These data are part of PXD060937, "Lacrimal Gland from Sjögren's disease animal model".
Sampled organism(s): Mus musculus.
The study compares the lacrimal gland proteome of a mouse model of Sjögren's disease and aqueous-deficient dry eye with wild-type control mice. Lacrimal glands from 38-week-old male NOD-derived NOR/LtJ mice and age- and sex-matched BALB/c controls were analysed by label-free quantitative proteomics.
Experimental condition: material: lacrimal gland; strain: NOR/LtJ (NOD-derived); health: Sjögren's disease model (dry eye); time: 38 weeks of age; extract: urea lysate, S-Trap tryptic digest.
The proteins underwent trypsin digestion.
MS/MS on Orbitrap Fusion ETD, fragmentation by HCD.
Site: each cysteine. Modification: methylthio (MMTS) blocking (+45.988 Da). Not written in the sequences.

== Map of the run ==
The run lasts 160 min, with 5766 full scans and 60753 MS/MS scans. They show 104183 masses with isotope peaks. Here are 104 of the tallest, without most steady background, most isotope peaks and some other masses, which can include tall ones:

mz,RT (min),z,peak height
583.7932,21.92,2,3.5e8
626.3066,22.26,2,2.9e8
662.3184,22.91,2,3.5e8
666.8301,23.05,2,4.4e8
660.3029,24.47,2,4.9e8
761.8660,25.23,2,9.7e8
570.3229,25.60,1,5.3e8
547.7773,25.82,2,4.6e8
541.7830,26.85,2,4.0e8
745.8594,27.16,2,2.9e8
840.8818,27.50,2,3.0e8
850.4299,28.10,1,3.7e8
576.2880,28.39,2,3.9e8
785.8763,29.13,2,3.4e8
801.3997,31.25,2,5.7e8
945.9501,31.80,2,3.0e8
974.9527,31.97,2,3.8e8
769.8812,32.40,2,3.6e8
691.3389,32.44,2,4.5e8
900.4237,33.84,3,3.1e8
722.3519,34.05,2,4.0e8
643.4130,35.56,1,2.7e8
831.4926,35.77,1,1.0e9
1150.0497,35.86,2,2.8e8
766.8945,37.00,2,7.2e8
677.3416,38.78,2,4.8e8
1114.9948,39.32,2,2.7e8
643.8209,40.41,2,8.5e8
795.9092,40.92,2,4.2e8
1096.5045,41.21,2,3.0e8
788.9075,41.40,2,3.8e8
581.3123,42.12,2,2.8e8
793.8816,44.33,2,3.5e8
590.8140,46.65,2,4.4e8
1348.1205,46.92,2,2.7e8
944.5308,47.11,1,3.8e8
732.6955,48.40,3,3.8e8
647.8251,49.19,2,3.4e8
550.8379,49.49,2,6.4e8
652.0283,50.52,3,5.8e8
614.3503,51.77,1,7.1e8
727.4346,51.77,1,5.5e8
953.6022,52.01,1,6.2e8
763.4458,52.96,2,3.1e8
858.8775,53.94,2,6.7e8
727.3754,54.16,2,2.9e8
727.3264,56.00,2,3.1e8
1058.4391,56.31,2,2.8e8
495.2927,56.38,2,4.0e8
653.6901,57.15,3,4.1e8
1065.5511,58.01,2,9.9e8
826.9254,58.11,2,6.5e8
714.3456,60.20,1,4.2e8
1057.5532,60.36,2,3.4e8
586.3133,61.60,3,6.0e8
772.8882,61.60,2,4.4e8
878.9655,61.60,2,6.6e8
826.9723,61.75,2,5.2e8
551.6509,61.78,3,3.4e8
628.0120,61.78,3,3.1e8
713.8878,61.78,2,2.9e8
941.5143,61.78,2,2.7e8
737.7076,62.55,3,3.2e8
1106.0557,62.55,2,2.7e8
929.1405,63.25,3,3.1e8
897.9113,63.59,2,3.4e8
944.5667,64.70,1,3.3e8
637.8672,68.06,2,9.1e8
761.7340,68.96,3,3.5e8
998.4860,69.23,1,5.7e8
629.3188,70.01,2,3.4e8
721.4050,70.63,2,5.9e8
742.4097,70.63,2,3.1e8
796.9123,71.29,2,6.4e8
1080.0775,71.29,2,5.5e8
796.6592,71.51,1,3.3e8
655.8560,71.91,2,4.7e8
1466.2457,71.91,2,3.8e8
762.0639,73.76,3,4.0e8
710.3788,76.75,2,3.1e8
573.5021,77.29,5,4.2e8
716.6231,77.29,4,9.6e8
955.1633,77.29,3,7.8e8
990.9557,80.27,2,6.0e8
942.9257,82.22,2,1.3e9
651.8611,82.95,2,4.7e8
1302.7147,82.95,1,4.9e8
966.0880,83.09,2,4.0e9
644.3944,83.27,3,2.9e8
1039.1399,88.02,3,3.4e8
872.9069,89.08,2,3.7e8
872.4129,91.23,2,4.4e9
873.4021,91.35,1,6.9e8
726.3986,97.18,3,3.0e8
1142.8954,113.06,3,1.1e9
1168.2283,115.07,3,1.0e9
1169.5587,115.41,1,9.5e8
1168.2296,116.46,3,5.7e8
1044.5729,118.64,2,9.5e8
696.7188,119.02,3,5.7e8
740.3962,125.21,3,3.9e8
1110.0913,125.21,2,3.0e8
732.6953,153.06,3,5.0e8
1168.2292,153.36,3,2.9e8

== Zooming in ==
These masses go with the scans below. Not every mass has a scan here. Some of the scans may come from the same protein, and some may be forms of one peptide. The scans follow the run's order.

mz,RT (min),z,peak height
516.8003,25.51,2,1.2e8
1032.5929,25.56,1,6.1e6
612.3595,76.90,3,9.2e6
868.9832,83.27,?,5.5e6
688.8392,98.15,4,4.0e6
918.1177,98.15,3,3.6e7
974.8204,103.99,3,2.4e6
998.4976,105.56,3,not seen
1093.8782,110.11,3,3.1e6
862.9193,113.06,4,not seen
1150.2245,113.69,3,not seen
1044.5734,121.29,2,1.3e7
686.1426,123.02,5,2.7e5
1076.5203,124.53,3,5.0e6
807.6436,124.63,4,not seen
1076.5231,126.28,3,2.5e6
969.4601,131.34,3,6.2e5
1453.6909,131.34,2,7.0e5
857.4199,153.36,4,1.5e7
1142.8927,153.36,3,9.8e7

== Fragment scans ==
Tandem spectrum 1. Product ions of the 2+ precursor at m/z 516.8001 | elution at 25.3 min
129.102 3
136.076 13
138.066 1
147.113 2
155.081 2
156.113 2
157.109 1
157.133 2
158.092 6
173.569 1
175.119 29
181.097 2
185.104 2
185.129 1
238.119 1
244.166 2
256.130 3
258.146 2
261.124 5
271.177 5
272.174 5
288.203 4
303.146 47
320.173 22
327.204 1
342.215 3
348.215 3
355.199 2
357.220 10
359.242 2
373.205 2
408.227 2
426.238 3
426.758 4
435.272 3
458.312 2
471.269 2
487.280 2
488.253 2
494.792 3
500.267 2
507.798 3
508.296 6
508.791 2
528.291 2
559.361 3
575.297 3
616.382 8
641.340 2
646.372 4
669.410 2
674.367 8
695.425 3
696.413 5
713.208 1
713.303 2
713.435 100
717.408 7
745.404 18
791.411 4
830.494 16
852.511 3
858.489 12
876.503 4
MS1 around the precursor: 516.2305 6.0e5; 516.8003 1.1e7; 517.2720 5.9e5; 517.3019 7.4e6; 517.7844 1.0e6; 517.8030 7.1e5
Marked peaks: y1 = 175.119; y2 = 288.203; y3 = 359.242; y4 = 458.312; y5 = 559.361; y6 = 616.382; y7 = 713.435; y7(2+) = 357.220; y8(2+) = 435.272; b2 = 320.173; b5 = 575.297; b6 = 674.367; b7 = 745.404; b7(2+) = 373.205; b8 = 858.489; y1-H2O = 157.109; y1-NH3 = 158.092; y2-NH3 = 271.177; y3-NH3 = 342.215; y7-H2O = 695.425; y7-NH3 = 696.413; y7-H2O(2+) = 348.215; y8-NH3 = 852.511; y8-NH3(2+) = 426.758; b2-NH3 = 303.146; a6 = 646.372; a7 = 717.408; a8 = 830.494; prec-H2O(2+) = 507.798; prec-NH3(2+) = 508.296; internal PG = 155.081; internal AL-CO = 157.133; internal AL = 185.129; internal PGT-H2O = 238.119; internal PGT = 256.130; internal GTV = 258.146; internal PGTV = 355.199; internal PGTVA = 426.238; imm Y = 136.076
Candidate sequences:
1) YRPGTVALR [confident, 99%]
From: Histone H3.3 (H3-3a, P84244) (or a close relative)

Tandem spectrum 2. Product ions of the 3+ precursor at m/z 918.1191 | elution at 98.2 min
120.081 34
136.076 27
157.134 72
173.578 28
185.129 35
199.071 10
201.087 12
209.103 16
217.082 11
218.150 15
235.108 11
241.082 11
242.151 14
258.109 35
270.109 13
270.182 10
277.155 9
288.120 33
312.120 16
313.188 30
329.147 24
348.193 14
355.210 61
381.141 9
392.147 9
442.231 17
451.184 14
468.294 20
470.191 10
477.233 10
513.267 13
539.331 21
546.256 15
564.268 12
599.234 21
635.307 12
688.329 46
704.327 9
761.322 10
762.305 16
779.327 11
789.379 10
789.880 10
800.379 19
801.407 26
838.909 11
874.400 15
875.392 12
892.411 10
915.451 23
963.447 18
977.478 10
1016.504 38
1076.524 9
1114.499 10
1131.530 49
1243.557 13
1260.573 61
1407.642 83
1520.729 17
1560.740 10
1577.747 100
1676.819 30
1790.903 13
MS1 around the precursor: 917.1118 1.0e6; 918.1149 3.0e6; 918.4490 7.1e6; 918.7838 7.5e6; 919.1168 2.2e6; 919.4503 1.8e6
Marked peaks: y2 = 218.150; y3 = 355.210; y4 = 468.294; y5 = 539.331; y6 = 688.329; y7 = 801.407; y8 = 915.451; y9 = 1016.504; y10 = 1131.530; y11 = 1260.573; y12 = 1407.642; y12(2+) = 704.327; y13 = 1520.729; y14 = 1577.747; y14(2+) = 789.379; y15 = 1676.819; y15(2+) = 838.909; b2 = 185.129; b3 = 313.188; b4 = 442.231; b5 = 513.267; b8 = 800.379; b9 = 963.447; b10 = 1076.524; y10-NH3 = 1114.499; y11-NH3 = 1243.557; a2 = 157.134; internal SE-H2O = 199.071; internal EA = 201.087; internal HA = 209.103; internal SE = 217.082; internal AY = 235.108; internal LQ = 242.151; internal QE = 258.109; internal EAS-H2O = 270.109; internal LVG = 270.182; internal YL = 277.155; internal EAS = 288.120; internal QEA = 329.147; internal AYL = 348.193; internal FED = 392.147; internal SEAY = 451.184; internal EAYL = 477.233; imm F = 120.081; imm Y = 136.076; y14(2+)+i = 789.880
Candidate sequences:
1) ALQEASEAYLVGLFEDTNLCAIHAK [confident, 99%]
From: Histone H3.3 (H3-3a, P84244) (or a close relative)

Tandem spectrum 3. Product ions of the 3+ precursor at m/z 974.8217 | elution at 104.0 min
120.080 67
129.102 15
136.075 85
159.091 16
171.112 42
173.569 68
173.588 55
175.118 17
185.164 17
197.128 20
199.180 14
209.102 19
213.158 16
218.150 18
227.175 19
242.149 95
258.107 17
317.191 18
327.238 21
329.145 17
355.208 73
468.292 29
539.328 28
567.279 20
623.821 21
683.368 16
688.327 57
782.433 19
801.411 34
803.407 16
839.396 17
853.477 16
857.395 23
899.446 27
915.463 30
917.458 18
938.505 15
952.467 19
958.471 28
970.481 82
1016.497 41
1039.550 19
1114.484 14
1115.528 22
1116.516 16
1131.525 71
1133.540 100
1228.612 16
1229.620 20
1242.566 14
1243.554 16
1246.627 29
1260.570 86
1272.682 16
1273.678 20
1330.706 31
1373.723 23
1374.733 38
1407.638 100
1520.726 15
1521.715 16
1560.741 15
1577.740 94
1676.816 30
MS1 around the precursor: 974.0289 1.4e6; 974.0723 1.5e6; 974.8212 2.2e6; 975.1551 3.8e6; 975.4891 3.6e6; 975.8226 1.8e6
Against scan 2, this peptide measures about 170.11 Da heavier. Shared peaks include scan 2's y8, y9, y10, y11, y12, y13, y14 and y15. Shifted by that mass: scan 2's b5 to 683.368 (b7 here), b8 to 970.481 (b10 here), b9 to 1133.540 (b11 here), b10 to 1246.627 (b12 here).
Marked peaks: y2 = 218.150; y3 = 355.208; y4 = 468.292; y5 = 539.328; y6 = 688.327; y7 = 801.411; y8 = 915.463; y9 = 1016.497; y10 = 1131.525; y11 = 1260.570; y12 = 1407.638; y13 = 1520.726; y14 = 1577.740; y15 = 1676.816; b2 = 171.112; b3 = 242.149; b7 = 683.368; b9 = 899.446; b10 = 970.481; b11 = 1133.540; b12 = 1246.627; y1-H2O = 129.102; y11-H2O = 1242.566; y11-NH3 = 1243.554; b10-H2O = 952.467; b11-H2O = 1115.528; b11-NH3 = 1116.516; b12-H2O = 1228.612; internal LV-CO = 185.164; internal HA = 209.102; internal LV = 213.158; internal QE = 258.107; internal QEA = 329.145; imm F = 120.080; imm Y = 136.075; b12-H2O+i = 1229.620
Candidate sequences:
1) IGALQEASEAYLVGLFEDTNLCAIHAK [confident, 99%]
From: Histone H3.3 (H3-3a, P84244) (or a close relative)

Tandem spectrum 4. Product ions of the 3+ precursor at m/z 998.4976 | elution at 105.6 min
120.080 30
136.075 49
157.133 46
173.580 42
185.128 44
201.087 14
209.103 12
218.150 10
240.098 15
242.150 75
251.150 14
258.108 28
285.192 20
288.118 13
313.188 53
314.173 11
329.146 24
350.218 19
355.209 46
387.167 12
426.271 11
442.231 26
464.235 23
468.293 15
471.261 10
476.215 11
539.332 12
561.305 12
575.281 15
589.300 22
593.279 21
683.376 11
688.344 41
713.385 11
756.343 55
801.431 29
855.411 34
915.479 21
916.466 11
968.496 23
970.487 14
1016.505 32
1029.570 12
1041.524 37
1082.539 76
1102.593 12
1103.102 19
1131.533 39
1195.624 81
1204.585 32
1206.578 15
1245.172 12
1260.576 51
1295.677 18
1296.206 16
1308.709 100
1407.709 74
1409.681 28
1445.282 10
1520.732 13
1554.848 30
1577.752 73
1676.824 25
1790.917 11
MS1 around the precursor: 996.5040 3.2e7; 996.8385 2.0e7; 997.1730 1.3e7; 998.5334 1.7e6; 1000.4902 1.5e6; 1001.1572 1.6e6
Against scan 3, the neutral mass is about 71.03 Da heavier. Shared peaks include that scan's y4, y5, y9, y10, y11, y13, y14 and y15. Moved by the same mass: scan 3's b9 to 970.487 (b10 here), b10 to 1041.524 (b11 here), b11 to 1204.585 (b12 here).
Marked peaks: y2 = 218.150; y3 = 355.209; y4 = 468.293; y5 = 539.332; y9 = 1016.505; y10 = 1131.533; y11 = 1260.576; y13 = 1520.732; y14 = 1577.752; y15 = 1676.824; b2 = 185.128; b3 = 242.150; b4 = 313.188; b5 = 426.271; b7 = 683.376; b10 = 970.487; b11 = 1041.524; b12 = 1204.585; a2 = 157.133; a4 = 285.192; internal EAS = 288.118; internal QEA = 329.146; internal ALQE = 442.231; imm F = 120.080; imm Y = 136.075
Candidate sequences:
1) AIGALQEASEAYLVGLFEDTNLCAIHAK [confident, 99%]
From: Histone H3.3 (H3-3a, P84244) (or a close relative)

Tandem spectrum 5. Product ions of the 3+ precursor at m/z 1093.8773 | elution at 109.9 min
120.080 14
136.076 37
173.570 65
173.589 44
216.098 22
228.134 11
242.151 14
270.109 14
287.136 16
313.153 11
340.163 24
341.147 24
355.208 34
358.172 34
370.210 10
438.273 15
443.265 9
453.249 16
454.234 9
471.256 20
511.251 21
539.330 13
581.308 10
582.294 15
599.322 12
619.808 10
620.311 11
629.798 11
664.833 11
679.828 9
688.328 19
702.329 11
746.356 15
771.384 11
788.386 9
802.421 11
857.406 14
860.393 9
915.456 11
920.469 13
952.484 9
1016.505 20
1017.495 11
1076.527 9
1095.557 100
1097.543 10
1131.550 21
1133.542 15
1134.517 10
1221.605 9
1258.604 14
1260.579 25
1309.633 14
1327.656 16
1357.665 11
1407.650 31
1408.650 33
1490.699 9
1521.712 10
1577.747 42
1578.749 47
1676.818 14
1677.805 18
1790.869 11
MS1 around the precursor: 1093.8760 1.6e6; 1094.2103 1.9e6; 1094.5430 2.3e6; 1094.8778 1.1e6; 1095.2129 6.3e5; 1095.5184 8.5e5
Against scan 4, this peptide measures about 286.14 Da heavier. Recurring here: that scan's y3, y5, y9, y11, y14 and y15. Moved by the same mass: scan 4's b2 to 471.256 (b5 here), b4 to 599.322 (b7 here), b11 to 1327.656 (b14 here).
Marked peaks: y3 = 355.208; y5 = 539.330; y6 = 688.328; y8 = 915.456; y9 = 1016.505; y11 = 1260.579; y12 = 1407.650; y14 = 1577.747; y15 = 1676.818; b2 = 216.098; b3 = 287.136; b4 = 358.172; b5 = 471.256; b7 = 599.322; b14 = 1327.656; b3-NH3 = 270.109; b4-H2O = 340.163; b4-NH3 = 341.147; b5-H2O = 453.249; b5-NH3 = 454.234; b6-NH3 = 511.251; b7-H2O = 581.308; b7-NH3 = 582.294; b10-NH3 = 952.484; b14-H2O = 1309.633; a5 = 443.265; internal NL = 228.134; internal LQ = 242.151; internal GALQ = 370.210; imm F = 120.080; imm Y = 136.076; y12+i = 1408.650; y14+i = 1578.749
Candidate sequences:
1) QSAAIGALQEASEAYLVGLFEDTNLCAIHAK [confident, 99%]
From: Histone H3.3 (H3-3a, P84244) (or a close relative)

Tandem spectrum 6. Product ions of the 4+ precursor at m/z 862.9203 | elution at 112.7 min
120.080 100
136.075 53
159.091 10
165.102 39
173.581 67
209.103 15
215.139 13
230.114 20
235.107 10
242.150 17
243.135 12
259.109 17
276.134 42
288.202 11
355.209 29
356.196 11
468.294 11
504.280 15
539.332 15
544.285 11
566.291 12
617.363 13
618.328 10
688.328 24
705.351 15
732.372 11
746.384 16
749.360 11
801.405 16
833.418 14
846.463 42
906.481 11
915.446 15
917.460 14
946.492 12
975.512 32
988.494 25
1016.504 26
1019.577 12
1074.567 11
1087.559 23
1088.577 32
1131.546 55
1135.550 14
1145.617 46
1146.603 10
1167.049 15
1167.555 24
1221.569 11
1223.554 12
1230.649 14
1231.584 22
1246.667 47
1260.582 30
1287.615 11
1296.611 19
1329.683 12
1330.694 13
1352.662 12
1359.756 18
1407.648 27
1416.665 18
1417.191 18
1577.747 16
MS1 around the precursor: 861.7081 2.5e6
Compared with scan 5, the neutral mass is about 169.04 Da heavier. Shared peaks include that scan's y3, y5, y6, y8, y9, y11, y12 and y14.
Marked peaks: y3 = 355.209; y4 = 468.294; y5 = 539.332; y6 = 688.328; y6(3+) = 230.114; y7 = 801.405; y8 = 915.446; y9 = 1016.504; y10 = 1131.546; y11 = 1260.582; y12 = 1407.648; y14 = 1577.747; y21(2+) = 1167.049; y22(2+) = 1231.584; b2 = 276.134; b6 = 618.328; b8 = 746.384; b2-NH3 = 259.109; internal HA = 209.103; internal AY = 235.107; internal LQ = 242.150; imm F = 120.080; imm Y = 136.075; y21(2+)+i = 1167.555
Candidate sequences:
1) FQSAAIGALQEASEAYLVGLFEDTNLCAIHAK, carrying a sodium ion in place of a proton (+21.982 Da) at an undetermined site [fairly confident, 90%]
From: Histone H3.3 (H3-3a, P84244) (or a close relative)

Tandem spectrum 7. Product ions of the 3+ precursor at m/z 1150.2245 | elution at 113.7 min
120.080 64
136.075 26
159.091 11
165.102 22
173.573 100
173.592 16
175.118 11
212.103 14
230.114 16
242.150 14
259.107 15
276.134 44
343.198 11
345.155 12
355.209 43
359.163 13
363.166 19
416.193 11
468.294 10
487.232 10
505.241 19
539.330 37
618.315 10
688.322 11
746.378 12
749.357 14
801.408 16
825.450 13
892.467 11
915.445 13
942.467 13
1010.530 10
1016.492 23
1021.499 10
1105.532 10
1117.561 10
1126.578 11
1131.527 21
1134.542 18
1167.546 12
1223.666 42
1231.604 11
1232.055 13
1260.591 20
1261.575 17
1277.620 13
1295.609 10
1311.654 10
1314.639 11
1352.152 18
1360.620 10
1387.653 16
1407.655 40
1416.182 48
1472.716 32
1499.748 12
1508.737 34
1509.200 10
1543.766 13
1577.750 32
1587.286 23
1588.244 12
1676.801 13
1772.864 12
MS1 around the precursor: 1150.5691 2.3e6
Same neutral mass as scan 6, at another charge. Shared peaks include scan 6's y6, y7, y8, y9, y10, y11, y12 and y14.
Marked peaks: y3 = 355.209; y4 = 468.294; y5 = 539.330; y6 = 688.322; y7 = 801.408; y8 = 915.445; y9 = 1016.492; y10 = 1131.527; y11 = 1260.591; y12 = 1407.655; y14 = 1577.750; y15 = 1676.801; y23(2+) = 1295.609; y24(2+) = 1352.152; y25(2+) = 1387.653; y26(2+) = 1416.182; y27(2+) = 1472.716; y29(2+) = 1543.766; y30(2+) = 1587.286; b2 = 276.134; b3 = 363.166; b5 = 505.241; b6 = 618.315; b8 = 746.378; b17 = 1772.864; y28-NH3(2+) = 1499.748; b2-NH3 = 259.107; b3-H2O = 345.155; b4-H2O = 416.193; b5-H2O = 487.232; internal SAA-H2O = 212.103; internal SAA = 230.114; internal LQ = 242.150; internal SAAI = 343.198; imm F = 120.080; imm Y = 136.075
Candidate sequences:
1) FQSAAIGALQEASEAYLVGLFEDTNLCAIHAK and a sodium ion in place of a proton (+21.982 Da), position not fixed by the fragments [fairly confident, 90%]
From: Histone H3.3 (H3-3a, P84244) (or a close relative)

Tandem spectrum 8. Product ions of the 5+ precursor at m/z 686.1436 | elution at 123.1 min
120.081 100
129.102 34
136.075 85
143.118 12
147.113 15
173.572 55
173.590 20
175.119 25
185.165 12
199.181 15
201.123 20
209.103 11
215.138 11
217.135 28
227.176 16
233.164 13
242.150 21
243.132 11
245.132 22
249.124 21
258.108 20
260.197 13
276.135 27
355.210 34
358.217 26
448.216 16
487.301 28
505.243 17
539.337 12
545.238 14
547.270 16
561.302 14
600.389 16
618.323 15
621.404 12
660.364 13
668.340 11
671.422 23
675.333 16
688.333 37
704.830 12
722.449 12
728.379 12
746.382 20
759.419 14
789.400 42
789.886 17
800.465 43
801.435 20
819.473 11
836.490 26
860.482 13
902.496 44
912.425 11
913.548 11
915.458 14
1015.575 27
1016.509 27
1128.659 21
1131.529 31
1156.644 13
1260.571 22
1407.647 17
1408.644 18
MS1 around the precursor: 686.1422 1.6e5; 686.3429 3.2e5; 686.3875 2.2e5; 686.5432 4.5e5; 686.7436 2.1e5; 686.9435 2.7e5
Against scan 7, the neutral mass is about 21.97 Da lighter. The peaks in common include scan 7's y3, y5, y6, y8, y9, y10, y11 and y12.
Marked peaks: y1 = 147.113; y3 = 355.210; y5 = 539.337; y6 = 688.333; y8 = 915.458; y9 = 1016.509; y10 = 1131.529; y11 = 1260.571; y12 = 1407.647; b2 = 276.135; b5 = 505.243; b6 = 618.323; b8 = 746.382; y1-H2O = 129.102; y2-NH3 = 201.123; b8-H2O = 728.379; internal AIG = 242.150; imm F = 120.081; imm Y = 136.075; y12+i = 1408.644
Candidate sequences:
1) FQSAAIGALQEASEAYLVGLFEDTNLCAIHAK [fairly confident, 90%]
From: Histone H3.3 (H3-3a, P84244) (or a close relative)

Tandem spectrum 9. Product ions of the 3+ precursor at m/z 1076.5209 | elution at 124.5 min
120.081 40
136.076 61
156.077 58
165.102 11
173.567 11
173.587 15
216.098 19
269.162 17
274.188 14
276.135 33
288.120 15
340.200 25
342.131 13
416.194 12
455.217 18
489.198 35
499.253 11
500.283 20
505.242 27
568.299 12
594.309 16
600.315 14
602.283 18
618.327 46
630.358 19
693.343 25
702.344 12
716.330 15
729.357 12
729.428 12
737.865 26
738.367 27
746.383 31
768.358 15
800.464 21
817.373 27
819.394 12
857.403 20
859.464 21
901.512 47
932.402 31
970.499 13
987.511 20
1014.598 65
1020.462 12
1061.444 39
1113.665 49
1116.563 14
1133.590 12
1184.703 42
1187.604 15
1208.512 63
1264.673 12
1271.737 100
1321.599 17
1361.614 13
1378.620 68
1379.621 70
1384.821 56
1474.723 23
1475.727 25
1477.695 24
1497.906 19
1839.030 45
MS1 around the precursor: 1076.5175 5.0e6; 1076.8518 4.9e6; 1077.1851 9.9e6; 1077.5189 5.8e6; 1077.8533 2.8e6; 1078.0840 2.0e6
Compared with scan 8, the neutral mass is about 199.14 Da lighter. The peaks in common include scan 8's b2, b5, b6 and b8. Shifted by that mass: scan 8's y5 to 340.200 (y3 here), y6 to 489.198 (y4 here), y8 to 716.330 (y6 here), y9 to 817.373 (y7 here), y10 to 932.402 (y8 here).
Marked peaks: y1 = 156.077; y2 = 269.162; y3 = 340.200; y4 = 489.198; y5 = 602.283; y6 = 716.330; y7 = 817.373; y8 = 932.402; y9 = 1061.444; y10 = 1208.512; y11 = 1321.599; y12 = 1378.620; y13 = 1477.695; b2 = 276.135; b5 = 505.242; b6 = 618.327; b8 = 746.383; b9 = 859.464; b11 = 1116.563; b12 = 1187.604; b15 = 1474.723; b4-H2O = 416.194; b6-H2O = 600.315; b8-NH3 = 729.357; b10-NH3 = 970.499; internal QS = 216.098; internal EAS = 288.120; imm F = 120.081; imm Y = 136.076; y12+i = 1379.621; b15+i = 1475.727
Candidate sequences:
1) FQSAAIGALQEASEAYLVGLFEDTNLCAIH [confident, 99%]
From: Histone H3.3 (H3-3a, P84244) (or a close relative)

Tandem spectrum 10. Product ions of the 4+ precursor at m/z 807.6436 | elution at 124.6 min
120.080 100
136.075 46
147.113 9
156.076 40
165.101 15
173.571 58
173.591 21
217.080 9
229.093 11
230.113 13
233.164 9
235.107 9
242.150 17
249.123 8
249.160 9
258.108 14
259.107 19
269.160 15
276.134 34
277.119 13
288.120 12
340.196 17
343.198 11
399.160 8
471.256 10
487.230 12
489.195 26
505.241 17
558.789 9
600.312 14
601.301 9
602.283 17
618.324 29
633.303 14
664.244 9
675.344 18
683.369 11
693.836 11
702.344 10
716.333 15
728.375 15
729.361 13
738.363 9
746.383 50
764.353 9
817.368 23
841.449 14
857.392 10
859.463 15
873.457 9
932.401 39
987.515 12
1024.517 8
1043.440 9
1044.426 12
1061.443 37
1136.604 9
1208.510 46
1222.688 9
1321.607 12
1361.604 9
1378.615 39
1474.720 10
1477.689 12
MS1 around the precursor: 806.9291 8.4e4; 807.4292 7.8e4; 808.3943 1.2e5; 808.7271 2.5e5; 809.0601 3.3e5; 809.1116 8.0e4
Same neutral mass as scan 9, in a different charge state and at about the same time. The peaks in common include scan 9's y6, y7, y8, y9, y10, y11, y12 and y13.
Marked peaks: y1 = 156.076; y2 = 269.160; y3 = 340.196; y4 = 489.195; y5 = 602.283; y6 = 716.333; y7 = 817.368; y8 = 932.401; y9 = 1061.443; y10 = 1208.510; y11 = 1321.607; y12 = 1378.615; y13 = 1477.689; b2 = 276.134; b5 = 505.241; b6 = 618.324; b7 = 675.344; b8 = 746.383; b9 = 859.463; b10 = 987.515; b15 = 1474.720; y9-H2O = 1043.440; y9-NH3 = 1044.426; y12-NH3 = 1361.604; b2-NH3 = 259.107; b5-H2O = 487.230; b6-H2O = 600.312; b6-NH3 = 601.301; b8-H2O = 728.375; b8-NH3 = 729.361; b9-H2O = 841.449; internal SE = 217.080; internal SAA = 230.113; internal AY = 235.107; internal LQ = 242.150; internal FE-CO = 249.123; internal QE = 258.108; internal FE = 277.119; internal EAS = 288.120; internal SAAI = 343.198; imm F = 120.080; imm Y = 136.075
Candidate sequences:
1) FQSAAIGALQEASEAYLVGLFEDTNLCAIH [confident, 99%]
From: Histone H3.3 (H3-3a, P84244) (or a close relative)

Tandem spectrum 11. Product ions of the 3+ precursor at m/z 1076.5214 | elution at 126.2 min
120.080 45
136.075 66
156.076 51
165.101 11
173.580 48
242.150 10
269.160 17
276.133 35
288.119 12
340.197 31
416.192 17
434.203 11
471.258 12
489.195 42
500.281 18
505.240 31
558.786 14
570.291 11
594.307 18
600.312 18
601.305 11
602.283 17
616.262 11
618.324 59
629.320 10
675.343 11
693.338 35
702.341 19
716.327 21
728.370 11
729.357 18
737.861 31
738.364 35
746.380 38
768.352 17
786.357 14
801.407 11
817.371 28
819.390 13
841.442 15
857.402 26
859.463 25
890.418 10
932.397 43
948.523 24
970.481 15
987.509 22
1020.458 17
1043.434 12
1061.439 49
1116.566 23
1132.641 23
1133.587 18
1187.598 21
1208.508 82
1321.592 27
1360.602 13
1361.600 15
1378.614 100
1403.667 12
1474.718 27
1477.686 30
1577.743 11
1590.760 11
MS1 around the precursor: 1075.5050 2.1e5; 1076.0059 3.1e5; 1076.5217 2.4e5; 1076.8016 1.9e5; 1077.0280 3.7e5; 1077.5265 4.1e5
Same precursor as scan 9, but 2 min later. The peaks in common include scan 9's y6, y7, y8, y9, y10, y11, y12 and y13.
Marked peaks: y1 = 156.076; y2 = 269.160; y3 = 340.197; y4 = 489.195; y5 = 602.283; y6 = 716.327; y7 = 817.371; y8 = 932.397; y9 = 1061.439; y10 = 1208.508; y11 = 1321.592; y12 = 1378.614; y13 = 1477.686; y14 = 1590.760; b2 = 276.133; b4 = 434.203; b5 = 505.240; b6 = 618.324; b7 = 675.343; b8 = 746.380; b9 = 859.463; b11 = 1116.566; b12 = 1187.598; b14 = 1403.667; b15 = 1474.718; y9-H2O = 1043.434; y12-H2O = 1360.602; y12-NH3 = 1361.600; b4-H2O = 416.192; b6-H2O = 600.312; b6-NH3 = 601.305; b8-H2O = 728.370; b8-NH3 = 729.357; internal LQ = 242.150; internal EAS = 288.119; imm F = 120.080; imm Y = 136.075
Candidate sequences:
1) FQSAAIGALQEASEAYLVGLFEDTNLCAIH [confident, 99%]
From: Histone H3.3 (H3-3a, P84244) (or a close relative)

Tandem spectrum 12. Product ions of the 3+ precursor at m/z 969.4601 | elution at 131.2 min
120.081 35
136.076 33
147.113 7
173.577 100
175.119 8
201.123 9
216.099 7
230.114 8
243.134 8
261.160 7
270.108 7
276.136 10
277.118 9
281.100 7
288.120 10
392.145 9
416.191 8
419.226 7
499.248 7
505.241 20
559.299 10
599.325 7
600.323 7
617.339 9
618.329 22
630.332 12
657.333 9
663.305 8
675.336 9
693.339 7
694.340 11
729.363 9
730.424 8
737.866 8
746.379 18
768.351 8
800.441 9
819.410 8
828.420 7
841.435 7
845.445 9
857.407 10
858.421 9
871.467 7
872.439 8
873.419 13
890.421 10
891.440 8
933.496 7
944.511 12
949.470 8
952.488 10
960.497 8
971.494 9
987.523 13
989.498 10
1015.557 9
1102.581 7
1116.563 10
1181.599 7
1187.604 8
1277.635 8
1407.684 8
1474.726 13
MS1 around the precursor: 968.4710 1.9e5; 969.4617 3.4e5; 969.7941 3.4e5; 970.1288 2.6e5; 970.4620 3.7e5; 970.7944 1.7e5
Against scan 9, the neutral mass is about 321.18 Da lighter. The peaks in common include that scan's b2, b5, b6, b8, b11, b12 and b15. Shifted by that mass: that scan's y5 to 281.100 (y2 here).
Marked peaks: y2 = 281.100; b2 = 276.136; b5 = 505.241; b6 = 618.329; b7 = 675.336; b8 = 746.379; b10 = 987.523; b11 = 1116.563; b12 = 1187.604; b15 = 1474.726; b4-H2O = 416.191; b6-H2O = 600.323; b7-H2O = 657.333; b8-NH3 = 729.363; internal SAA = 230.114; internal EAS-H2O = 270.108; internal EAS = 288.120; internal FED = 392.145; imm F = 120.081; imm Y = 136.076
Candidate sequences:
1) FQSAAIGALQEASEAYLVGLFEDTNLC [fairly confident, 90%]
From: Histone H3.3 (H3-3a, P84244) (or a close relative)

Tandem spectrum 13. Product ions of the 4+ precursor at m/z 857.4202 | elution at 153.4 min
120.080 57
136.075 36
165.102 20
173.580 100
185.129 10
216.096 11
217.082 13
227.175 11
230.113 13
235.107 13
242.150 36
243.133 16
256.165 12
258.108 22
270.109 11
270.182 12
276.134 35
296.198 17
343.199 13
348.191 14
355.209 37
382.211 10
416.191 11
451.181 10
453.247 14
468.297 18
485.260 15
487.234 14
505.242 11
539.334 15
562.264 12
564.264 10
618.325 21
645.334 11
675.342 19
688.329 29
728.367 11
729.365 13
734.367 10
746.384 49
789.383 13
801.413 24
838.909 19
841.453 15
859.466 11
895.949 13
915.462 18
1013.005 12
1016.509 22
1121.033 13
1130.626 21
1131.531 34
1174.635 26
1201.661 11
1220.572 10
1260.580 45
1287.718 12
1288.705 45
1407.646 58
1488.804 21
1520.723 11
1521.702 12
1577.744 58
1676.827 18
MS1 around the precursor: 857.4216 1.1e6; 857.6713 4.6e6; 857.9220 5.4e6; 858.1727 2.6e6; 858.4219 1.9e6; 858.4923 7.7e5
Same neutral mass as scan 8, in a different charge state, but 30 min later. Shared peaks include that scan's y3, y5, y6, y8, y9, y10, y11 and y12.
Marked peaks: y3 = 355.209; y4 = 468.297; y5 = 539.334; y6 = 688.329; y6(3+) = 230.113; y7 = 801.413; y8 = 915.462; y9 = 1016.509; y10 = 1131.531; y11 = 1260.580; y12 = 1407.646; y13 = 1520.723; y14 = 1577.744; y14(2+) = 789.383; y15 = 1676.827; y15(2+) = 838.909; y22(2+) = 1220.572; b2 = 276.134; b5 = 505.242; b6 = 618.325; b7 = 675.342; b8 = 746.384; b9 = 859.466; b4-H2O = 416.191; b5-H2O = 487.234; b8-H2O = 728.367; b8-NH3 = 729.365; b9-H2O = 841.453; internal AI = 185.129; internal QS = 216.096; internal SE = 217.082; internal AY = 235.107; internal LQ = 242.150; internal AAI = 256.165; internal QE = 258.108; internal LVG = 270.182; internal SAAI = 343.199; internal AYL = 348.191; internal SEAY = 451.181; imm F = 120.080; imm Y = 136.075
Candidate sequences:
1) FQSAAIGALQEASEAYLVGLFEDTNLCAIHAK [confident, 99%]
From: Histone H3.3 (H3-3a, P84244) (or a close relative)

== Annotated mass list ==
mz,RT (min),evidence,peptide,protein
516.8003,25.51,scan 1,YRPGTVALR,H3-3a (or a close relative)
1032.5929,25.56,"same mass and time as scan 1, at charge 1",YRPGTVALR,H3-3a (or a close relative)
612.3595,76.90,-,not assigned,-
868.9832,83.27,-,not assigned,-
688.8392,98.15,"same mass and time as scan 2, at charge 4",ALQEASEAYLVGLFEDTNLCAIHAK,H3-3a (or a close relative)
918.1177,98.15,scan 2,ALQEASEAYLVGLFEDTNLCAIHAK,H3-3a (or a close relative)
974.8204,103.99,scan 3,IGALQEASEAYLVGLFEDTNLCAIHAK,H3-3a (or a close relative)
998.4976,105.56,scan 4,AIGALQEASEAYLVGLFEDTNLCAIHAK,H3-3a (or a close relative)
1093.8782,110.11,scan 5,QSAAIGALQEASEAYLVGLFEDTNLCAIHAK,H3-3a (or a close relative)
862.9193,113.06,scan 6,"FQSAAIGALQEASEAYLVGLFEDTNLCAIHAK, carrying a sodium ion in place of a proton (+21.982 Da) at an undetermined site",H3-3a (or a close relative)
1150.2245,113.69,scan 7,"FQSAAIGALQEASEAYLVGLFEDTNLCAIHAK and a sodium ion in place of a proton (+21.982 Da), position not fixed by the fragments",H3-3a (or a close relative)
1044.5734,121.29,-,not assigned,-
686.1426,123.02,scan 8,FQSAAIGALQEASEAYLVGLFEDTNLCAIHAK,H3-3a (or a close relative)
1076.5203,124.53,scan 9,FQSAAIGALQEASEAYLVGLFEDTNLCAIH,H3-3a (or a close relative)
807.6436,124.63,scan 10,FQSAAIGALQEASEAYLVGLFEDTNLCAIH,H3-3a (or a close relative)
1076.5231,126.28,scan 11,FQSAAIGALQEASEAYLVGLFEDTNLCAIH,H3-3a (or a close relative)
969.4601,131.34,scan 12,FQSAAIGALQEASEAYLVGLFEDTNLC,H3-3a (or a close relative)
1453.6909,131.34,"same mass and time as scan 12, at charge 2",FQSAAIGALQEASEAYLVGLFEDTNLC,H3-3a (or a close relative)
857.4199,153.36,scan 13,FQSAAIGALQEASEAYLVGLFEDTNLCAIHAK,H3-3a (or a close relative)
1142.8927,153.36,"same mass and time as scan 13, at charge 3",FQSAAIGALQEASEAYLVGLFEDTNLCAIHAK,H3-3a (or a close relative)

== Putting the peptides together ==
- Scans 1, 2, 3, 4, 5, 6, 7, 8, 9, 10, 11, 12 and 13: 8 peptides of Histone H3.3 (H3-3a, P84244). These scans cover residues 42-50 and 85-116 of its 136 residues. Each could also come from a close relative.